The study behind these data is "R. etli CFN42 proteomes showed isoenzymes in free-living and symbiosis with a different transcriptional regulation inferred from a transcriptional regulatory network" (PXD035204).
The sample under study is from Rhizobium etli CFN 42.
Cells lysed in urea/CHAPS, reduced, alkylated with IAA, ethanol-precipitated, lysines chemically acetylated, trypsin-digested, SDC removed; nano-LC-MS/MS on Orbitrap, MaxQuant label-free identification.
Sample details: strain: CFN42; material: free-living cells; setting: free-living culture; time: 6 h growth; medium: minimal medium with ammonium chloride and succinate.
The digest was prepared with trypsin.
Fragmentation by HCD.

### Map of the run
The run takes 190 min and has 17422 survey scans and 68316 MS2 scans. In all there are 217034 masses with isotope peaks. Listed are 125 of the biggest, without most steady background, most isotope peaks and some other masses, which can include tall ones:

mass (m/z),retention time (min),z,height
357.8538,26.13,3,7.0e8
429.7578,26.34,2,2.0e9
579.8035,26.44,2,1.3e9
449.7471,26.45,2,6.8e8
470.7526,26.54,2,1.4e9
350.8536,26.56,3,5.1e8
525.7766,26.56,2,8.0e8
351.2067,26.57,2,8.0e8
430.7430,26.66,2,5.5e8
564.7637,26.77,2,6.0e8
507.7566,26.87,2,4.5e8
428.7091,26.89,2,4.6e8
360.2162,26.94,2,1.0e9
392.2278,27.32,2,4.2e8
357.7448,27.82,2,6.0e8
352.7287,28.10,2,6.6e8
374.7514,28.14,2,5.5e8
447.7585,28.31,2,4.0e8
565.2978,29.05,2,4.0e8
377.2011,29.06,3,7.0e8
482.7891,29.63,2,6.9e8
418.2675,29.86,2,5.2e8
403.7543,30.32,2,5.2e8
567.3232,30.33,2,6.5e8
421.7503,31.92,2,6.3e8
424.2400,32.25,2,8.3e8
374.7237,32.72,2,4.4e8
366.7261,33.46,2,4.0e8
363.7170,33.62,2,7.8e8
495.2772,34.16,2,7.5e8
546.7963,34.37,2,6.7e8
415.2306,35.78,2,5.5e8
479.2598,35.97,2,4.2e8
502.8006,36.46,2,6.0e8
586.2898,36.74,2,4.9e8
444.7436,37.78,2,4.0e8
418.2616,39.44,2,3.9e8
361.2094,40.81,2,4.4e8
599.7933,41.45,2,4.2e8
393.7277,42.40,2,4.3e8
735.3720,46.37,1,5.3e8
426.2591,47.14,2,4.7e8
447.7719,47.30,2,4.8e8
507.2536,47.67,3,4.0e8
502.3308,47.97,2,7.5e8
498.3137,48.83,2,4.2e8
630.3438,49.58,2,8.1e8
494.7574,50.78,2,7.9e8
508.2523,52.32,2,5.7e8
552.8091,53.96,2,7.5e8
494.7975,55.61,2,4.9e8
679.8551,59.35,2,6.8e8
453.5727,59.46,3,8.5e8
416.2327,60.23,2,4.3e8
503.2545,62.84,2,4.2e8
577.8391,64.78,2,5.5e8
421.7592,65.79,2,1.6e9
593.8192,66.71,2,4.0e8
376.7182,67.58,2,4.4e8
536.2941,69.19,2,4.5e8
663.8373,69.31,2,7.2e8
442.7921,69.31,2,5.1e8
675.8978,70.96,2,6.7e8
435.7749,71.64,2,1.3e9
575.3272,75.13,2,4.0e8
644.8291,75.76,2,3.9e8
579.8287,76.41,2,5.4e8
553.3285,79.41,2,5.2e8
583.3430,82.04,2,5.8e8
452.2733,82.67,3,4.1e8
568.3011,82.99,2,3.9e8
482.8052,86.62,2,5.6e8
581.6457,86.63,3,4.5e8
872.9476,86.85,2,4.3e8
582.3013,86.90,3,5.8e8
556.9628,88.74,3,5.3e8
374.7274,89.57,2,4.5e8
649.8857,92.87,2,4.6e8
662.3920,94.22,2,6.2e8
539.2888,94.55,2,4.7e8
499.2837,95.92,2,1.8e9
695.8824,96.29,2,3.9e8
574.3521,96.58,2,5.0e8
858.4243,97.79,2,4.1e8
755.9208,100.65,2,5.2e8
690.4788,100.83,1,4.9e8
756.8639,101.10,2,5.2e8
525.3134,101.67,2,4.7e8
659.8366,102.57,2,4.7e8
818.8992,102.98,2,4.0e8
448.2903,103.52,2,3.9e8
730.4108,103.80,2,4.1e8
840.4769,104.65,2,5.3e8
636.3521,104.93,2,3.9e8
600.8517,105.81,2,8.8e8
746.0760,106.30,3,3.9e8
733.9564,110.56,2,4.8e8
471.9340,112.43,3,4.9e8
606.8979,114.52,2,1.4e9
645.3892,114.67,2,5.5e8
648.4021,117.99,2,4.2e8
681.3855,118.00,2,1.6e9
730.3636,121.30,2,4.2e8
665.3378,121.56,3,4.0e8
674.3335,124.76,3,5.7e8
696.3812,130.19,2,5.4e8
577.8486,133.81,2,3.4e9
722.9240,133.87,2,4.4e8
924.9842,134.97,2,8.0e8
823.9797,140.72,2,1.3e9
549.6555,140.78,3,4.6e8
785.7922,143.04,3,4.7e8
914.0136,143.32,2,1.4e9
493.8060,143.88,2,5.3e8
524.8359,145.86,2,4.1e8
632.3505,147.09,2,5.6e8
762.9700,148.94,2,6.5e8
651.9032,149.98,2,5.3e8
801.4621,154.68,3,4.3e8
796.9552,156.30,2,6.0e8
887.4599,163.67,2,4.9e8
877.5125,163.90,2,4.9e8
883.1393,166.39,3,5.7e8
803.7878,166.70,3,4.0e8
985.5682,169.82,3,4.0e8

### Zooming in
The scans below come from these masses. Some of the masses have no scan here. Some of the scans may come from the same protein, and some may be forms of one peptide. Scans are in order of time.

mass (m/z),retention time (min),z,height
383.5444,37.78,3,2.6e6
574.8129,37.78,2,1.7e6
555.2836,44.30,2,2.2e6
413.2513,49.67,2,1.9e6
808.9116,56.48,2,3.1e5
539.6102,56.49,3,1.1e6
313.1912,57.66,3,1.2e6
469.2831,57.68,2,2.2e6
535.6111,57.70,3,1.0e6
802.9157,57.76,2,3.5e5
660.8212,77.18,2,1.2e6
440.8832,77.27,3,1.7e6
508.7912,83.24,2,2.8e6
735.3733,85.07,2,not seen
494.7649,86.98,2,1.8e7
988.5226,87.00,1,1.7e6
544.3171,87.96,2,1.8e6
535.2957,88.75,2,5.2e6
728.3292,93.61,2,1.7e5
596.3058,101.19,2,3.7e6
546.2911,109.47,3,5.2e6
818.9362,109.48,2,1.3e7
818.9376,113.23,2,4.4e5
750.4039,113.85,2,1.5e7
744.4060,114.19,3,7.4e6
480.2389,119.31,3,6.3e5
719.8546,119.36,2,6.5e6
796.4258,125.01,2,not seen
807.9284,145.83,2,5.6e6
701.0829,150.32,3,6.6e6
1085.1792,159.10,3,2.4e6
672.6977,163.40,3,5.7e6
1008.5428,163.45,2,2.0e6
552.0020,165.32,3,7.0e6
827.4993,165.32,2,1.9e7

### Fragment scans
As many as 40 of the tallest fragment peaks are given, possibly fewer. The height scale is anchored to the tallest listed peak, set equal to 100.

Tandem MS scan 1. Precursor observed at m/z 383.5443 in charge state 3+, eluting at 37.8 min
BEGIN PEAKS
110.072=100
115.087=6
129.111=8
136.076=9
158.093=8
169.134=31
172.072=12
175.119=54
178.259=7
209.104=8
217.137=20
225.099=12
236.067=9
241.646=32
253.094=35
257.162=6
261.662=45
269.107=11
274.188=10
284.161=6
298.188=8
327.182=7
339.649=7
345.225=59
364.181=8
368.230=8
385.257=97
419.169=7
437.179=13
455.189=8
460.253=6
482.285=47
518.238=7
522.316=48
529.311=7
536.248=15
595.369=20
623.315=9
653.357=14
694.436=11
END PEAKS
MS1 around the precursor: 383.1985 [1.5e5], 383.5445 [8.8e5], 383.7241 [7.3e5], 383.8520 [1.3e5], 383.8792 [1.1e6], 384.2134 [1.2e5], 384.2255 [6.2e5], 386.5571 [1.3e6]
Sequence: DHTTVLHAVR
How sure: confident, 99%
Protein: Chromosomal replication initiator protein DnaA (dnaA, Q2KDA6)
Fragment ions:
- 110.072: immonium H
- 345.225: y3
- 175.119: y1
- 482.285: y4
- 253.094: b2
- 241.646: y4 2+
- 595.369: y5
- 536.248: b5-H2O
- 437.179: b4-H2O
- 225.099: a2
- 694.436: y6
- 274.188: y2
- 209.104: internal HA
- 158.093: y1-NH3
- 298.188: y5 2+
- 455.189: b4
- 257.162: y2-NH3

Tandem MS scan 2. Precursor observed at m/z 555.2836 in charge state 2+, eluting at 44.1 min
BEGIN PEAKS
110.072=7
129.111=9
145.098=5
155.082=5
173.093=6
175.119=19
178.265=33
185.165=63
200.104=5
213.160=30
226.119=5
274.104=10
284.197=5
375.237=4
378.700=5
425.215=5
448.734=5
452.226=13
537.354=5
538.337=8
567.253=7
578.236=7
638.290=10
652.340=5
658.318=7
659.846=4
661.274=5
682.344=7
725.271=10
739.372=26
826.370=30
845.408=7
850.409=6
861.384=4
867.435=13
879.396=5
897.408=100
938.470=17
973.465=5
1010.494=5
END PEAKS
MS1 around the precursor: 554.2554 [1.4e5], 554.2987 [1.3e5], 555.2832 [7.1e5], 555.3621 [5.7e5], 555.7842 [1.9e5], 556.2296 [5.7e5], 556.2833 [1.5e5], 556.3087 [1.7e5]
Sequence: VIASTADYNR
How sure: confident, 99%
Protein: Hypothetical conserved protein (RHE_CH00401, Q2KD63)
Fragment ions:
- 897.408: y8
- 185.165: a2
- 826.370: y7
- 213.160: b2
- 175.119: y1
- 452.226: y3
- 638.290: y5
- 567.253: y4
- 173.093: internal TA
- 879.396: y8-H2O
- 284.197: b3
- 145.098: internal TA-CO
- 155.082: internal TA-H2O
- 1010.494: y9

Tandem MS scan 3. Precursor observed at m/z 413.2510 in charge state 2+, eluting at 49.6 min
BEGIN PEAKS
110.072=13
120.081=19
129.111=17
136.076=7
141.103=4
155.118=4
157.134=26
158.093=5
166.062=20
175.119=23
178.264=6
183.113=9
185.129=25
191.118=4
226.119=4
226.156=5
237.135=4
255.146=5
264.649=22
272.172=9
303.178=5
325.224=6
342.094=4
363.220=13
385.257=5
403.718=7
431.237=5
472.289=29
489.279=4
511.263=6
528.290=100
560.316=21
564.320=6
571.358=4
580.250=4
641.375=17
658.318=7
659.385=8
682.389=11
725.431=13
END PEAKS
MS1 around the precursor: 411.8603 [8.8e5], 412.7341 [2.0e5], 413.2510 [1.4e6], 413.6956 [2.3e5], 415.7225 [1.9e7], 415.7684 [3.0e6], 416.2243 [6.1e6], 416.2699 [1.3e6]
Sequence: ALIPQQR
How sure: confident, 98%
Protein: Hypothetical conserved protein (RHE_PA00015, Q2K2A8)
Fragment ions:
- 528.290: y4
- 157.134: a2
- 185.129: b2
- 175.119: y1
- 264.649: y4 2+
- 641.375: y5
- 511.263: y4-NH3
- 431.237: y3
- 303.178: y2
- 158.093: y1-NH3
- 226.119: internal PQ

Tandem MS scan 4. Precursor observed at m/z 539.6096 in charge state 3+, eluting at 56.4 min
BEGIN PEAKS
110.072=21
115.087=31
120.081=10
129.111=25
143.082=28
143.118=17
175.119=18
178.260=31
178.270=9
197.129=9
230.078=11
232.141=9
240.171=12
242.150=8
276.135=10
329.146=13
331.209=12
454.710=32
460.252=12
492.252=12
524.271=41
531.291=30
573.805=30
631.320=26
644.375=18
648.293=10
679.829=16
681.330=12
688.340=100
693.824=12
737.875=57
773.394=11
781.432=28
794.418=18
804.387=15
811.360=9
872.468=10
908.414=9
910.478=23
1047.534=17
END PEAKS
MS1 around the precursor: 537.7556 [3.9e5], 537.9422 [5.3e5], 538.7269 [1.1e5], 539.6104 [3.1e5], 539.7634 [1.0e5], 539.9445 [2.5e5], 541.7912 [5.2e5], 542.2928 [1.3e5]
Sequence: AAVNDVHEHLAEVGR
How sure: confident, 99%
Protein: Hypothetical conserved protein (RHE_PA00015, Q2K2A8)
Fragment ions:
- 688.340: y12 2+
- 737.875: y13 2+
- 524.271: y9 2+
- 115.087: a2
- 573.805: y10 2+
- 531.291: y5
- 143.082: b2
- 781.432: y7
- 631.320: y11 2+
- 910.478: y8
- 110.072: immonium H
- 175.119: y1
- 644.375: y6
- 1047.534: y9
- 679.829: y12-NH3 2+
- 329.146: internal VND
- 492.252: y13 3+
- 460.252: y4
- 331.209: y3
- 230.078: internal ND
- 773.394: y14 2+
- 232.141: y2
- 242.150: b3

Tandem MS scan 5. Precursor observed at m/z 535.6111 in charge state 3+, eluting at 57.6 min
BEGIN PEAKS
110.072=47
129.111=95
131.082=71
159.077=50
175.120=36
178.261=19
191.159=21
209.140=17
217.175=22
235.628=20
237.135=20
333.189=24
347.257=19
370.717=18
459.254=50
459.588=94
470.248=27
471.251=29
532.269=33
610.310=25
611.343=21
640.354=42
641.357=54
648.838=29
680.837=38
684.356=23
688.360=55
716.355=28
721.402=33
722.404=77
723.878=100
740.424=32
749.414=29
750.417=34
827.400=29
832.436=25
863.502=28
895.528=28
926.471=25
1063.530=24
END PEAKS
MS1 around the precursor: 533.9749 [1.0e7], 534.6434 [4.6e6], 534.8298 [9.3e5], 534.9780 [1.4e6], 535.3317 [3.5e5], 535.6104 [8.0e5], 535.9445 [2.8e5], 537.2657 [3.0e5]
Sequence: SAAGVGVHVDGTELHR
How sure: probable, 90%
Protein: Hypothetical conserved protein (RHE_PA00015, Q2K2A8)
Fragment ions:
- 723.878: y14 2+
- 131.082: a2
- 688.360: y13 2+
- 159.077: b2
- 110.072: immonium H
- 175.120: y1
- 532.269: y9 2+
- 827.400: y7
- 610.310: y11 2+
- 926.471: y8
- 1063.530: y9

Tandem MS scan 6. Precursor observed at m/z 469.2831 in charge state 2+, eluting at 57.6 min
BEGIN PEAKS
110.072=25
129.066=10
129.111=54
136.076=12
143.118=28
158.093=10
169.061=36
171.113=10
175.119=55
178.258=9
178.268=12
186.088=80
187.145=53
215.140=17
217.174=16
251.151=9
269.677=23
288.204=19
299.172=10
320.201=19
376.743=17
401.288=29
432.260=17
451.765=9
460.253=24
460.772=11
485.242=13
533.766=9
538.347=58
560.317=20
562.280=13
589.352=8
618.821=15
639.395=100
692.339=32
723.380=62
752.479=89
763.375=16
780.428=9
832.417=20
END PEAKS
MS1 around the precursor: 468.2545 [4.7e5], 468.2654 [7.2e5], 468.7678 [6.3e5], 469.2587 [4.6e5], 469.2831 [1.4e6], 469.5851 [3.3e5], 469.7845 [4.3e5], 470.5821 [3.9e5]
Sequence: GQLTHLLR
How sure: confident, 99%
Protein: SAM-dependent methyltransferase protein (RHE_CH03811, Q2K3M7)
Fragment ions:
- 639.395: y5
- 752.479: y6
- 186.088: b2
- 538.347: y4
- 175.119: y1
- 187.145: internal LT-CO
- 169.061: b2-NH3
- 401.288: y3
- 110.072: immonium H
- 269.677: y4 2+
- 320.201: y5 2+
- 288.204: y2
- 376.743: y6 2+
- 432.260: y7-NH3 2+
- 215.140: internal LT
- 460.772: precursor-NH3 2+
- 299.172: b3
- 158.093: a2
- 251.151: internal HL

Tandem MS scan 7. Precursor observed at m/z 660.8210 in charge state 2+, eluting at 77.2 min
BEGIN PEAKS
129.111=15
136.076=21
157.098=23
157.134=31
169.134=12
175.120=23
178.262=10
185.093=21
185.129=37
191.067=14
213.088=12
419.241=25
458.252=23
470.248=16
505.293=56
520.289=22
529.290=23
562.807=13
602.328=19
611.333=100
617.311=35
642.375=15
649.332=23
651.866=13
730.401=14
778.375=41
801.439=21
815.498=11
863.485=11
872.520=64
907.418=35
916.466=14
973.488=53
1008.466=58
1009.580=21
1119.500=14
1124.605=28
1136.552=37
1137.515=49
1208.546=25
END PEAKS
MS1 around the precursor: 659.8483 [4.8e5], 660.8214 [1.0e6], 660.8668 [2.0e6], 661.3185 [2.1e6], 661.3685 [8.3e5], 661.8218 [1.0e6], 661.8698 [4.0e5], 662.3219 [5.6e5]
Sequence: SPYGDALFHSAR
How sure: confident, 99%
Protein: Hypothetical conserved protein (RHE_CH00401, Q2KD63)
Fragment ions:
- 973.488: y9
- 1136.552: y10
- 157.098: a2
- 175.120: y1
- 185.093: b2
- 136.076: immonium Y
- 801.439: y7
- 470.248: y4
- 730.401: y6
- 916.466: y8
Probable co-eluting peptide: LAETEEETPFR (2+), giving b2 185.129, y3 419.241, y4 520.289, y5 649.332, y6 778.375, y7 907.418, y8 1008.466, y9 1137.515, y10 1208.546

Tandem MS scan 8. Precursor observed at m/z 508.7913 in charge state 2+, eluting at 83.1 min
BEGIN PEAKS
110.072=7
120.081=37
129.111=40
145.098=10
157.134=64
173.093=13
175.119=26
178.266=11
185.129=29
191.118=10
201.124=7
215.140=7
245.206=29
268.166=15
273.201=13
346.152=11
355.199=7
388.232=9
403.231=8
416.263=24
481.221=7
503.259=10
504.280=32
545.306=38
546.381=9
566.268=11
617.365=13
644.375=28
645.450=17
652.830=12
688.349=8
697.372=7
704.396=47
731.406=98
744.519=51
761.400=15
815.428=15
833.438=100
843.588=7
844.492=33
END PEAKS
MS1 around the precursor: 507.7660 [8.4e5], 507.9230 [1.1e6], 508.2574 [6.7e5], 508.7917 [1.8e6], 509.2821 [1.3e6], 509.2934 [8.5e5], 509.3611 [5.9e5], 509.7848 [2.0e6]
Sequence: ATISVEGALR
How sure: confident, 99%
Protein: Carboxylesterase protein (RHE_PD00086, Q8KL15)
Fragment ions:
- 731.406: y7
- 545.306: y5
- 844.492: y8
- 644.375: y6
- 175.119: y1
- 416.263: y4
- 268.166: b3-H2O
- 173.093: b2
- 145.098: a2
- 355.199: b4-H2O
Probable co-eluting peptide: AIESITLDR (2+), giving b2 185.129, y3 403.231, y4 504.280, y5 617.365, y6 704.396, y7 833.438

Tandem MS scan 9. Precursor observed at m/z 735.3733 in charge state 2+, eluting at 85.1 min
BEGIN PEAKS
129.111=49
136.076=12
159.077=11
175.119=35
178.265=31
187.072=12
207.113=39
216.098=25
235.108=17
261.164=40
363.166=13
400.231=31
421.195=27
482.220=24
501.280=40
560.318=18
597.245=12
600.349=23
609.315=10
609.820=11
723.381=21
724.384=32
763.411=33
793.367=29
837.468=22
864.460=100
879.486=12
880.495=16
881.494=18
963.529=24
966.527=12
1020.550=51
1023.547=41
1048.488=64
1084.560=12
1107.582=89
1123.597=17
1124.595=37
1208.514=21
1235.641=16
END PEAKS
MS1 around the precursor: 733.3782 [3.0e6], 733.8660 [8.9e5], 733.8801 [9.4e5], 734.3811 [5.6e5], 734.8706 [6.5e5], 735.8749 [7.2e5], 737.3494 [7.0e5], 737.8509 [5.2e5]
Sequence: SFQSGVTYVTPQR
How sure: confident, 99%
Protein: Probable outer membrane protein (RHE_CH01812, Q2K981)
Fragment ions:
- 864.460: y7
- 1107.582: y10
- 1020.550: y9
- 501.280: y4
- 207.113: a2
- 175.119: y1
- 763.411: y6
- 400.231: y3
- 216.098: internal QS
- 963.529: y8
- 600.349: y5
- 235.108: b2
- 1235.641: y11
- 363.166: b3
- 136.076: immonium Y
- 609.820: y11-H2O 2+ isotope
- 609.315: y11-H2O 2+

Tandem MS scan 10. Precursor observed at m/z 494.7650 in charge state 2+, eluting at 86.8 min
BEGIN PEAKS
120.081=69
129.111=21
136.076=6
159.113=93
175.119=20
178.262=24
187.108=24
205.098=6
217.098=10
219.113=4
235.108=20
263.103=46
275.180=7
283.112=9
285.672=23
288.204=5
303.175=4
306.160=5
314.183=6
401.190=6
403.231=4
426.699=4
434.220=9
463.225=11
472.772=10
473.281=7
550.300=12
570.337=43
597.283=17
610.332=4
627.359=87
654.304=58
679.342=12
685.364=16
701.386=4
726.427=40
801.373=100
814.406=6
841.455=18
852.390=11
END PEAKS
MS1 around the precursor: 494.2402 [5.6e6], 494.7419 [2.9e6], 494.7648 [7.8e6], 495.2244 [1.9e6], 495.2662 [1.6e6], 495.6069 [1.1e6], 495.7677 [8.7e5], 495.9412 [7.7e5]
Sequence: FDVGPGQLR
How sure: confident, 99%
Protein: Probable outer membrane protein (RHE_CH01812, Q2K981)
Fragment ions:
- 627.359: y6
- 120.081: immonium F
- 263.103: b2
- 570.337: y5
- 726.427: y7
- 285.672: y5 2+
- 175.119: y1
- 235.108: a2
- 841.455: y8
- 473.281: y4
- 314.183: y6 2+
- 814.406: b8
- 288.204: y2
- 610.332: y6-NH3
Probable co-eluting peptide: SVFGYQMR (2+), giving b2 187.108, y2 306.160, y3 434.220, y4 597.283, y5 654.304, y6 801.373

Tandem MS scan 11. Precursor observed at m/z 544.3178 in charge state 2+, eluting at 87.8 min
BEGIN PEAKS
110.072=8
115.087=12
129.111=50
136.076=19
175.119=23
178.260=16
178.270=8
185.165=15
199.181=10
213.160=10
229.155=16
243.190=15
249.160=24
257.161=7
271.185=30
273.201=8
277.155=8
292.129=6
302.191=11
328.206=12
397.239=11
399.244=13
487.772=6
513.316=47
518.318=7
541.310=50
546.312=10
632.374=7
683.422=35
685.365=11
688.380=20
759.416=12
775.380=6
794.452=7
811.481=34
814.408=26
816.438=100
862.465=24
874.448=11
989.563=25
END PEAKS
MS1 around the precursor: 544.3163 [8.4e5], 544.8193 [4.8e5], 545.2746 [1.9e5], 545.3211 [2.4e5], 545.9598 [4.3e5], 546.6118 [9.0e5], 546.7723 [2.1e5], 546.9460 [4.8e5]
Sequence: LYQGLPVAAR
How sure: confident, 99%
Protein: SAM-dependent methyltransferase protein (RHE_CH03811, Q2K3M7)
Fragment ions:
- 513.316: y5
- 683.422: y7
- 811.481: y8
- 249.160: a2
- 175.119: y1
- 136.076: immonium Y
- 277.155: b2
- 794.452: y8-NH3
- 257.161: y5 2+
- 487.772: y9 2+

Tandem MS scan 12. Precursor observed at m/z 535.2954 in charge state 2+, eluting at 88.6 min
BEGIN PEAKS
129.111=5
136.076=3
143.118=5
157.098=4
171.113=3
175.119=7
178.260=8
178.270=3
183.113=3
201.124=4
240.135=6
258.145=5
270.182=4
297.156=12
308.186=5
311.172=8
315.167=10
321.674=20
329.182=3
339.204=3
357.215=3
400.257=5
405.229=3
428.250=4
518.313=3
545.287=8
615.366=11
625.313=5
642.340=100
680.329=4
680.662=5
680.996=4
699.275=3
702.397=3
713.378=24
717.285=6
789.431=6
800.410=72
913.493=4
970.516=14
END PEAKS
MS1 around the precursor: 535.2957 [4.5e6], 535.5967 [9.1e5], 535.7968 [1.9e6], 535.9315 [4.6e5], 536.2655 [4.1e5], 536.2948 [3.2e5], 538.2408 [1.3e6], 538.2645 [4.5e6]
Sequence: VGISAPPC[+57.0215]LR
How sure: confident, 99%
Protein: Leucine-responsive transcriptional regulator protein, AsnC family (lrp, Q2K5Z5)
Fragment ions:
- 642.340: y5
- 800.410: y7
- 713.378: y6
- 321.674: y5 2+
- 970.516: y9
- 545.287: y4
- 175.119: y1
- 240.135: internal GIS-H2O
- 258.145: internal GIS
- 143.118: internal GI-CO
- 625.313: y5-NH3
- 400.257: a5
- 157.098: b2
- 270.182: b3
- 201.124: internal IS
- 428.250: b5
- 913.493: y8
- 183.113: internal IS-H2O
- 329.182: internal GISA
- 339.204: b4-H2O
- 357.215: b4
- 171.113: internal GI

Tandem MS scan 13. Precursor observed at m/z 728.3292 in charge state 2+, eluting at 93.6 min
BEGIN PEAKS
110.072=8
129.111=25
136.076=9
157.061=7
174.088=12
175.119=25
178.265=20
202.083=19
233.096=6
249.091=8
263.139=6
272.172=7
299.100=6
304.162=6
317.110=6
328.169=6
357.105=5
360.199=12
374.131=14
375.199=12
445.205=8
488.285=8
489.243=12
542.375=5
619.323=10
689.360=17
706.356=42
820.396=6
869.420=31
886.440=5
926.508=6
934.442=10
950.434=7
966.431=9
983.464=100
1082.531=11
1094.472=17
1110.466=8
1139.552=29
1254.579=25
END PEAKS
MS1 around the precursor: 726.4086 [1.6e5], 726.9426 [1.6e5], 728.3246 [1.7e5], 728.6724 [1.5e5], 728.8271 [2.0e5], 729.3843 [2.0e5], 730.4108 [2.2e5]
Sequence: NSDGVNYSMLAER
How sure: confident, 99%
Protein: Hypothetical conserved protein (RHE_CH00401, Q2KD63)
Fragment ions:
- 983.464: y8
- 706.356: y6
- 869.420: y7
- 1139.552: y10
- 1254.579: y11
- 175.119: y1
- 202.083: b2
- 374.131: b4
- 375.199: y3
- 174.088: a2
- 1082.531: y9
- 619.323: y5
- 966.431: y8-NH3
- 136.076: immonium Y
- 488.285: y4
- 317.110: b3
- 299.100: b3-H2O
- 304.162: y2
- 357.105: b4-NH3

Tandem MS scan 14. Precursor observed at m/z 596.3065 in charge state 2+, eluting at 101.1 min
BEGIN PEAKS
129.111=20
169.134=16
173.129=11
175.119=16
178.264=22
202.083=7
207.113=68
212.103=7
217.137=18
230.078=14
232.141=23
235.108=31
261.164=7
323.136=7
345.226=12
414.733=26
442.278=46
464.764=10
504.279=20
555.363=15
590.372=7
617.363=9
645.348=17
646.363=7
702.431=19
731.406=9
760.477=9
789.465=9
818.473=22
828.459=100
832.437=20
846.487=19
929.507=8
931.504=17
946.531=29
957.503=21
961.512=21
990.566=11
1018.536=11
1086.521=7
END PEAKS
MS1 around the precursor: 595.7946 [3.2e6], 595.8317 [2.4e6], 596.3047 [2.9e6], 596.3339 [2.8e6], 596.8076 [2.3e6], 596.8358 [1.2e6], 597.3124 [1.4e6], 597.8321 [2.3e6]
Sequence: SFEPNLSIER
How sure: probable, 95%
Protein: Chromosomal replication initiator protein DnaA (dnaA, Q2KDA6)
Fragment ions:
- 828.459: y7
- 207.113: a2
- 235.108: b2
- 414.733: y7 2+
- 957.503: y8
- 504.279: y4
- 175.119: y1
- 731.406: y6
- 617.363: y5
Probable co-eluting peptide: NDDGSFIPAVR (2+), giving b2 230.078, y3 345.226, y4 442.278, y5 555.363, y6 702.431, y7 789.465, y8 846.487, y9 961.512

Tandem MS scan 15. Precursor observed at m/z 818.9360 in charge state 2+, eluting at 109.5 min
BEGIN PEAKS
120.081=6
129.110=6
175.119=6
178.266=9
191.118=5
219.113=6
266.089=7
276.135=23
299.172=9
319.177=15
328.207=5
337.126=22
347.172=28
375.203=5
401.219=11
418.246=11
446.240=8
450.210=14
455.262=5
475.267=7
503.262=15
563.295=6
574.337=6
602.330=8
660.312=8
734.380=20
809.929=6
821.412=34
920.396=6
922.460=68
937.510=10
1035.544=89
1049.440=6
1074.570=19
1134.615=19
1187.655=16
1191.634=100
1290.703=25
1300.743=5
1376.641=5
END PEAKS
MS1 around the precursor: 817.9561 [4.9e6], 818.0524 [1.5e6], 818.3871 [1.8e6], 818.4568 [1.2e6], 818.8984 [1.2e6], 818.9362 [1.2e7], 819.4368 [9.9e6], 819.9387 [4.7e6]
Sequence: FAGAVGVLTSGSSGAVTR
How sure: confident, 99%
Protein: Probable outer membrane protein (RHE_CH01812, Q2K981)
Fragment ions:
- 1191.634: y13
- 1035.544: y11
- 922.460: y10
- 821.412: y9
- 347.172: b4
- 1290.703: y14
- 276.135: b3
- 734.380: y8
- 1134.615: y12
- 503.262: b6
- 319.177: a4
- 418.246: a5
- 299.172: internal AGAV
- 602.330: b7
- 446.240: b5
- 475.267: a6
- 120.081: immonium F
- 809.929: precursor-H2O 2+
- 574.337: a7
- 219.113: b2
- 175.119: y1
- 191.118: a2

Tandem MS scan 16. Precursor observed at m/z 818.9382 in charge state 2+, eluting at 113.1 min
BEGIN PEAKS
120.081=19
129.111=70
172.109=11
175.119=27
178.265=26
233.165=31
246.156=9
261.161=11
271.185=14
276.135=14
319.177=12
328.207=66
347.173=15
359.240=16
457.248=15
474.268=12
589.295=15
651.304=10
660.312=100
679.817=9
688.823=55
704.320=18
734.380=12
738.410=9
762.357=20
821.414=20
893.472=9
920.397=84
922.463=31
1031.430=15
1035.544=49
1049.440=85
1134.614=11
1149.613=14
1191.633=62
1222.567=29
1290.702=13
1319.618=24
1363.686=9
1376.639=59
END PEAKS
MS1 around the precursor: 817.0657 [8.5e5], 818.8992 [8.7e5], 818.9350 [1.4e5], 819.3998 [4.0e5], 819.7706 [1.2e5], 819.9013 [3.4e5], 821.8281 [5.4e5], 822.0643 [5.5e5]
The same precursor as scan 15, but 4 min later. Recurring here: that scan's y1, y8, y9, y10, y11, y12, y13 and y14.
Sequence: FAGAVGVLTSGSSGAVTR
How sure: confident, 99%
Protein: Probable outer membrane protein (RHE_CH01812, Q2K981)
Fragment ions:
- 1191.633: y13
- 1035.544: y11
- 922.463: y10
- 175.119: y1
- 821.414: y9
- 120.081: immonium F
- 347.173: b4
- 276.135: b3
- 1290.702: y14
- 319.177: a4
- 734.380: y8
- 1134.614: y12

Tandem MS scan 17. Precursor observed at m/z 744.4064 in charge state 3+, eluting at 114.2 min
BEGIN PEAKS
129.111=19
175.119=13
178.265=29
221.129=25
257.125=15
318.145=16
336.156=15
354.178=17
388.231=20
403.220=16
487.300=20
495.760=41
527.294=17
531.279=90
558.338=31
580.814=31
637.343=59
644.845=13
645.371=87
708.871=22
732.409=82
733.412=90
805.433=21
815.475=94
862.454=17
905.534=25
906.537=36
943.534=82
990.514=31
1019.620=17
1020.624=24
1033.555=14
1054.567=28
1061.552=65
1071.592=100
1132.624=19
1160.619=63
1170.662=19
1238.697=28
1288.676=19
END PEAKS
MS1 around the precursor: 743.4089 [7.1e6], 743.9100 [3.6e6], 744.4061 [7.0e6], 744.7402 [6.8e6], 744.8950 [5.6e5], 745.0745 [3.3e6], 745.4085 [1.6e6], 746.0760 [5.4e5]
Sequence: RPPSAQPAGQAVQQAVSAVAAAR
How sure: confident, 99%
Protein: Chromosomal replication initiator protein DnaA (dnaA, Q2KDA6)
Fragment ions:
- 1071.592: y11
- 815.475: y9
- 531.279: b11 2+
- 645.371: y7
- 943.534: y10
- 1061.552: b11
- 1160.619: b12
- 637.343: b6
- 495.760: b10 2+
- 990.514: b10
- 558.338: y6
- 580.814: b12 2+
- 1054.567: y11-NH3
- 708.871: b14 2+
- 805.433: b8
- 487.300: y5
- 388.231: y4
- 1288.676: b13
- 1170.662: y12
- 1132.624: a12
- 527.294: y11-H2O 2+
- 862.454: b9
- 354.178: internal QPAG
- 403.220: b8 2+
- 257.125: internal QQ
- 1033.555: a11
- 644.845: b13 2+
- 175.119: y1

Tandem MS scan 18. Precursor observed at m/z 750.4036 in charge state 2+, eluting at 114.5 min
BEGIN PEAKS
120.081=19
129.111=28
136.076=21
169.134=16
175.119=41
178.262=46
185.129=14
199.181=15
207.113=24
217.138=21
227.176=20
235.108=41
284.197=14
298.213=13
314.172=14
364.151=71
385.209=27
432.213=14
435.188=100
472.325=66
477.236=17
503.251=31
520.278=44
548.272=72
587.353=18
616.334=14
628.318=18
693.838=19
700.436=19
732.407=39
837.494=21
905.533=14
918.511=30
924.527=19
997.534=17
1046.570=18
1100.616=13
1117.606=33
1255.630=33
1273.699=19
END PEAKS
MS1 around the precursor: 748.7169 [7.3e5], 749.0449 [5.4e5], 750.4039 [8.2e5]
Sequence: unidentified

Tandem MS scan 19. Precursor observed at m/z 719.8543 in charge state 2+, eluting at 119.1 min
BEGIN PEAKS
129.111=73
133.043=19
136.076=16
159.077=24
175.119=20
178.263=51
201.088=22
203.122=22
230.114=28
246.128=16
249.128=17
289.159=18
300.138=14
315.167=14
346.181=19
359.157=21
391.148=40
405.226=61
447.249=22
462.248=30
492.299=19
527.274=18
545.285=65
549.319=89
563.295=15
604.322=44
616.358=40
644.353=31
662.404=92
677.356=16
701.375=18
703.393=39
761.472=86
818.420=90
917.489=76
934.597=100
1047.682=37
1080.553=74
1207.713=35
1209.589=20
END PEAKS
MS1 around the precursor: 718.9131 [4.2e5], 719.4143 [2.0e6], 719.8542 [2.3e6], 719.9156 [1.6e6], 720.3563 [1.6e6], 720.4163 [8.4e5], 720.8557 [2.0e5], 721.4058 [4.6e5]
Sequence: SAAEYVDVGMAGIR
How sure: confident, 99%
Protein: Carboxylesterase protein (RHE_PD00086, Q8KL15)
Fragment ions:
- 818.420: y8
- 917.489: y9
- 1080.553: y10
- 604.322: y6
- 703.393: y7
- 230.114: b3
- 159.077: b2
- 359.157: b4
- 1209.589: y11
- 175.119: y1
- 136.076: immonium Y

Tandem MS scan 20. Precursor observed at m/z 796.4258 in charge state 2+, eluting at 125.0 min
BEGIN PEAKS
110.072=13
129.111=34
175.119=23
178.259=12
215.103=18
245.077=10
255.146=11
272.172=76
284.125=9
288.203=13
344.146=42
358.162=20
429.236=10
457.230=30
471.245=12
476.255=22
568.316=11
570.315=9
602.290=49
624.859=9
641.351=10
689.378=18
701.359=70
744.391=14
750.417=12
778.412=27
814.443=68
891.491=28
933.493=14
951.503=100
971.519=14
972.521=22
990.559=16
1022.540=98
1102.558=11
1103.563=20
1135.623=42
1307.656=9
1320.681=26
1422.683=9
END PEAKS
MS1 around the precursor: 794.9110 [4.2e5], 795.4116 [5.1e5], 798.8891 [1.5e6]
Sequence: VDELLAHLVGSGEPR
How sure: confident, 99%
Protein: Chromosomal replication initiator protein DnaA (dnaA, Q2KDA6)
Fragment ions:
- 951.503: y9
- 1022.540: y10
- 272.172: y2
- 701.359: y7
- 814.443: y8
- 602.290: y6
- 1135.623: y11
- 344.146: b3
- 457.230: b4
- 891.491: b8
- 778.412: b7
- 1320.681: b13
- 175.119: y1
- 476.255: y9 2+
- 358.162: internal DEL
- 215.103: b2
- 689.378: y13 2+
- 990.559: b9
- 933.493: y9-H2O
- 110.072: immonium H
- 471.245: internal DELL
- 750.417: a7
- 568.316: y11 2+
- 255.146: y2-NH3
- 429.236: a4
- 245.077: internal DE
- 641.351: b6
- 570.315: b5
- 284.125: internal GEP
- 624.859: y12 2+

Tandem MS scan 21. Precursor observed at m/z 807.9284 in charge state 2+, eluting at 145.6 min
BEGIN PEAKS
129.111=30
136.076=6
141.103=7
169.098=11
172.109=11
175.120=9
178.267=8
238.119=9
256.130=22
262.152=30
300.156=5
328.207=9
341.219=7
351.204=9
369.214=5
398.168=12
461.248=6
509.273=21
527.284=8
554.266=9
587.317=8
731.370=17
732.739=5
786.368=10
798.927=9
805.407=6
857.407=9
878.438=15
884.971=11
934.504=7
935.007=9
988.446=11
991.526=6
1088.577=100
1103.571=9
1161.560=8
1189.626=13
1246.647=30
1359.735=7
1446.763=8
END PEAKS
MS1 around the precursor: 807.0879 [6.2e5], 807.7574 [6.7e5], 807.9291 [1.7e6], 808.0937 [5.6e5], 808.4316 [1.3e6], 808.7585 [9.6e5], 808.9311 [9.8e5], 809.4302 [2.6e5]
Sequence: PASLGTPLFGSPLDSR
How sure: confident, 99%
Protein: Chromosomal replication initiator protein DnaA (dnaA, Q2KDA6)
Fragment ions:
- 1088.577: y10
- 262.152: y2
- 1246.647: y12
- 256.130: b3
- 509.273: b6-H2O
- 731.370: y7
- 878.438: y8
- 1189.626: y11
- 169.098: b2
- 798.927: precursor-H2O 2+
- 238.119: b3-H2O
- 175.120: y1
- 351.204: b4-H2O
- 1446.763: y14
- 587.317: y5
- 527.284: b6
- 341.219: a4
- 1359.735: y13
- 141.103: a2
- 991.526: y9
- 369.214: b4

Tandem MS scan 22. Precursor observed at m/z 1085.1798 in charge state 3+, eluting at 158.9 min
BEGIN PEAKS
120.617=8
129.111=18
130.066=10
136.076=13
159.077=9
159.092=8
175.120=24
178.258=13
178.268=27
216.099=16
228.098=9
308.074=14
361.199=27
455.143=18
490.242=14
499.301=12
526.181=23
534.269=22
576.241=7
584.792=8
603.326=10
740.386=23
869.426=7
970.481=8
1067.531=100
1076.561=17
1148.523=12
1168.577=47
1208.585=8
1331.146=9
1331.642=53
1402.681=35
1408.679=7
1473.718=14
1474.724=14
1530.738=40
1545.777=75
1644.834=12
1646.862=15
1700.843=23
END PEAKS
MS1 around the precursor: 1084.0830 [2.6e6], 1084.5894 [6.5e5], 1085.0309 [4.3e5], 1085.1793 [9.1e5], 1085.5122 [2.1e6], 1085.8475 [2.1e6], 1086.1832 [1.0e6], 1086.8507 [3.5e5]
Sequence: GTSQGYGAQTDSWTLGLGAAYTPTEHIEWR
How sure: confident, 99%
Protein: Probable outer membrane protein (RHE_CH01812, Q2K981)
Fragment ions:
- 1067.531: y8
- 1331.642: y10
- 1168.577: y9
- 1530.738: y13
- 1402.681: y11
- 361.199: y2
- 175.120: y1
- 1700.843: y15
- 740.386: y5
- 534.269: y8 2+
- 216.099: internal SQ
- 490.242: y3
- 1474.724: y12 isotope
- 1473.718: y12
- 136.076: immonium Y
- 603.326: y4
- 159.077: b2
- 228.098: b3-H2O
- 159.092: immonium W
- 970.481: y7
- 584.792: y9 2+
- 869.426: y6
- 576.241: b6-H2O

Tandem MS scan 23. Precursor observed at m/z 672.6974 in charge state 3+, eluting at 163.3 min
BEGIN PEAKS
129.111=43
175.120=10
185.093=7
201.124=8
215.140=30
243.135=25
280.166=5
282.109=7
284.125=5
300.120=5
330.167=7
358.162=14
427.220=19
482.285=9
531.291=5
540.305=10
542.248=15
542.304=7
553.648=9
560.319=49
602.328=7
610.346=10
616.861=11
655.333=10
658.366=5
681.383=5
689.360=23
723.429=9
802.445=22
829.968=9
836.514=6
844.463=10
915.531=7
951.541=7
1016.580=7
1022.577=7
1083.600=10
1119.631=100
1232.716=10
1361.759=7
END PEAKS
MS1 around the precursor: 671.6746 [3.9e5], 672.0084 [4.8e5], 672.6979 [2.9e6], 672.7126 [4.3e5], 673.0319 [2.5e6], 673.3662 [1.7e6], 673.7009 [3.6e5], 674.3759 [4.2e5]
Sequence: LEDPSLEIPADLLQHVAR
How sure: confident, 99%
Protein: Chromosomal replication initiator protein DnaA (dnaA, Q2KDA6)
Fragment ions:
- 1119.631: y10
- 560.319: y10 2+
- 215.140: a2
- 243.135: b2
- 427.220: internal PSLE
- 542.248: b5
- 358.162: b3
- 616.861: y11 2+
- 540.305: internal PSLEI
- 655.333: b6
- 175.120: y1
- 610.346: y5
- 1232.716: y11
- 553.648: y15 3+
- 829.968: y15 2+
- 482.285: y4
- 723.429: y6
- 201.124: internal SL
- 1361.759: y12
- 185.093: internal PS
- 282.109: internal DPS-H2O
- 951.541: y8
- 330.167: a3
- 1022.577: y9
- 836.514: y7
- 300.120: internal DPS
- 681.383: y12 2+
- 284.125: internal PAD

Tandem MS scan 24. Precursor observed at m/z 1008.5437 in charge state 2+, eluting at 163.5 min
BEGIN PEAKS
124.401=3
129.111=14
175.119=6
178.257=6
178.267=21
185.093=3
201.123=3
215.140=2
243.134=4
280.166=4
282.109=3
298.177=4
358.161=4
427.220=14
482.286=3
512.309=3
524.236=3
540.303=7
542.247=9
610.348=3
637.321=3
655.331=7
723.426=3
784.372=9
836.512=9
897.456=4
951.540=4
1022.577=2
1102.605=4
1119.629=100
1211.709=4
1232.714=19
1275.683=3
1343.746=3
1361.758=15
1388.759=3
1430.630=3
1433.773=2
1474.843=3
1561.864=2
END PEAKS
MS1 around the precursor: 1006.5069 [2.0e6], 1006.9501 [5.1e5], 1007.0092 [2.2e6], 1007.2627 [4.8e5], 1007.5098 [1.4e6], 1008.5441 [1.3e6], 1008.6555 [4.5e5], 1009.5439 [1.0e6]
Same neutral mass as scan 23, in a different charge state and at about the same time. The peaks in common include that scan's y5, y6, y7, y8, y9, y10, y11 and y12.
Sequence: LEDPSLEIPADLLQHVAR
How sure: confident, 99%
Protein: Chromosomal replication initiator protein DnaA (dnaA, Q2KDA6)
Fragment ions:
- 1119.629: y10
- 1232.714: y11
- 1361.758: y12
- 427.220: internal PSLE
- 836.512: y7
- 542.247: b5
- 784.372: b7
- 655.331: b6
- 540.303: internal PSLEI
- 175.119: y1
- 897.456: b8
- 280.166: internal PSL-H2O
- 243.134: b2
- 358.161: b3
- 298.177: internal PSL
- 951.540: y8
- 1102.605: y10-NH3
- 185.093: internal PS
- 524.236: b5-H2O
- 482.286: y4
- 637.321: b6-H2O
- 1474.843: y13
- 610.348: y5
- 201.123: internal SL
- 1343.746: y12-H2O
- 723.426: y6
- 215.140: a2
- 1022.577: y9
- 1561.864: y14

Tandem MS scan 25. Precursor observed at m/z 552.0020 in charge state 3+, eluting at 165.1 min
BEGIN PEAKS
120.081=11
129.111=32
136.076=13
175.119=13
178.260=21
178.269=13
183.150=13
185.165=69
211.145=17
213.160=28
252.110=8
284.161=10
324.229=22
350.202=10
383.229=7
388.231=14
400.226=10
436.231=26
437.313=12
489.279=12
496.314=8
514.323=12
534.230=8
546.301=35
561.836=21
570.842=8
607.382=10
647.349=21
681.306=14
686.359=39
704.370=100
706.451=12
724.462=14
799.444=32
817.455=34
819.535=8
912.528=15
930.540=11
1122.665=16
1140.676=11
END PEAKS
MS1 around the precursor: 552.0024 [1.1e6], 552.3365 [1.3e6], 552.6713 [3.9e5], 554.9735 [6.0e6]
Sequence: LVSTLPLLLGTGTGVGR
How sure: confident, 99%
Protein: Probable outer membrane protein (RHE_CH01812, Q2K981)
Fragment ions:
- 704.370: y8
- 185.165: a2
- 686.359: y8-H2O
- 546.301: y6
- 817.455: y9
- 799.444: y9-H2O
- 213.160: b2
- 324.229: internal LPL
- 647.349: y7
- 561.836: y12-H2O 2+
- 211.145: internal LP
- 1122.665: y12-H2O
- 912.528: y10-H2O
- 388.231: y4
- 724.462: b7
- 175.119: y1
- 183.150: internal LP-CO
- 514.323: b5
- 489.279: y5
- 437.313: internal LPLL
- 706.451: b7-H2O
- 930.540: y10
- 1140.676: y12
- 400.226: y9-H2O 2+
- 819.535: b8-H2O
- 496.314: b5-H2O
- 570.842: y12 2+
- 383.229: b4-H2O

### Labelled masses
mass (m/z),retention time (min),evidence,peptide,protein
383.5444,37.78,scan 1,DHTTVLHAVR,dnaA
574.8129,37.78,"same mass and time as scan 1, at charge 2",DHTTVLHAVR,dnaA
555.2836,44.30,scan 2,VIASTADYNR,Hypothetical conserved protein (Q2KD63)
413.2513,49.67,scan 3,ALIPQQR,Hypothetical conserved protein (Q2K2A8)
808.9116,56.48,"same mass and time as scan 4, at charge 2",AAVNDVHEHLAEVGR,Hypothetical conserved protein (Q2K2A8)
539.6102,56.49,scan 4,AAVNDVHEHLAEVGR,Hypothetical conserved protein (Q2K2A8)
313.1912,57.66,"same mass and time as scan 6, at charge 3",GQLTHLLR,SAM-dependent methyltransferase protein (Q2K3M7)
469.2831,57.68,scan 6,GQLTHLLR,SAM-dependent methyltransferase protein (Q2K3M7)
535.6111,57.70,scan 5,SAAGVGVHVDGTELHR,Hypothetical conserved protein (Q2K2A8)
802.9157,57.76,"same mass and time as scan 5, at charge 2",SAAGVGVHVDGTELHR,Hypothetical conserved protein (Q2K2A8)
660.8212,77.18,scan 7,SPYGDALFHSAR,Hypothetical conserved protein (Q2KD63)
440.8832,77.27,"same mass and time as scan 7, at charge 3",SPYGDALFHSAR,Hypothetical conserved protein (Q2KD63)
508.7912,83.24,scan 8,ATISVEGALR,Carboxylesterase protein (Q8KL15)
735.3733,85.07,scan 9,SFQSGVTYVTPQR,Probable outer membrane protein (Q2K981)
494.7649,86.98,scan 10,FDVGPGQLR,Probable outer membrane protein (Q2K981)
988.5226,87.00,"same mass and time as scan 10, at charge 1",FDVGPGQLR,Probable outer membrane protein (Q2K981)
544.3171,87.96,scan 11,LYQGLPVAAR,SAM-dependent methyltransferase protein (Q2K3M7)
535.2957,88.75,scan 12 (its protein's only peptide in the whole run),VGISAPPC[+57.0215]LR,lrp (rests on one peptide)
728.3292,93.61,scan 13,NSDGVNYSMLAER,Hypothetical conserved protein (Q2KD63)
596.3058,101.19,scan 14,SFEPNLSIER,dnaA
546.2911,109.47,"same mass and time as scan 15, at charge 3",FAGAVGVLTSGSSGAVTR,Probable outer membrane protein (Q2K981)
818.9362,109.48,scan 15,FAGAVGVLTSGSSGAVTR,Probable outer membrane protein (Q2K981)
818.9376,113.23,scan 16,FAGAVGVLTSGSSGAVTR,Probable outer membrane protein (Q2K981)
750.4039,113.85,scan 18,not assigned,-
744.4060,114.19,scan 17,RPPSAQPAGQAVQQAVSAVAAAR,dnaA
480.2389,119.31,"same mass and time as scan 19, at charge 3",SAAEYVDVGMAGIR,Carboxylesterase protein (Q8KL15)
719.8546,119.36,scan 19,SAAEYVDVGMAGIR,Carboxylesterase protein (Q8KL15)
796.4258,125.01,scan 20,VDELLAHLVGSGEPR,dnaA
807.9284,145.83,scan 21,PASLGTPLFGSPLDSR,dnaA
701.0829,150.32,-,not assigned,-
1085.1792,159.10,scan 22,GTSQGYGAQTDSWTLGLGAAYTPTEHIEWR,Probable outer membrane protein (Q2K981)
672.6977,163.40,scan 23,LEDPSLEIPADLLQHVAR,dnaA
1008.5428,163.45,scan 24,LEDPSLEIPADLLQHVAR,dnaA
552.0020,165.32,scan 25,LVSTLPLLLGTGTGVGR,Probable outer membrane protein (Q2K981)
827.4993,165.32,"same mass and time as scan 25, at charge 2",LVSTLPLLLGTGTGVGR,Probable outer membrane protein (Q2K981)

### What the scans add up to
- Scans 1, 14, 17, 20, 21, 23 and 24: 6 peptides of Chromosomal replication initiator protein DnaA (dnaA, Q2KDA6). These scans cover residues 140-178, 359-376, 397-421 and 482-491 of its 516 residues.
- Scans 2, 7 and 13: 3 peptides of Hypothetical conserved protein (RHE_CH00401, Q2KD63). These scans cover residues 19-30, 86-98 and 128-137 of its 221 residues.
- Scans 3, 4 and 5: 3 peptides of Hypothetical conserved protein (RHE_PA00015, Q2K2A8). These scans cover residues 65-79, 102-108 and 112-127 of its 212 residues.
- Scans 6 and 11: 2 peptides of SAM-dependent methyltransferase protein (RHE_CH03811, Q2K3M7). These scans cover residues 131-138 and 191-200 of its 221 residues.
- Scans 8 and 19: 2 peptides of Carboxylesterase protein (RHE_PD00086, Q8KL15). These scans cover residues 134-157 of its 298 residues.
- Scans 9, 10, 15, 16, 22 and 25: 5 peptides of Probable outer membrane protein (RHE_CH01812, Q2K981). These scans cover residues 45-57, 148-156, 173-189 and 339-386 of its 415 residues.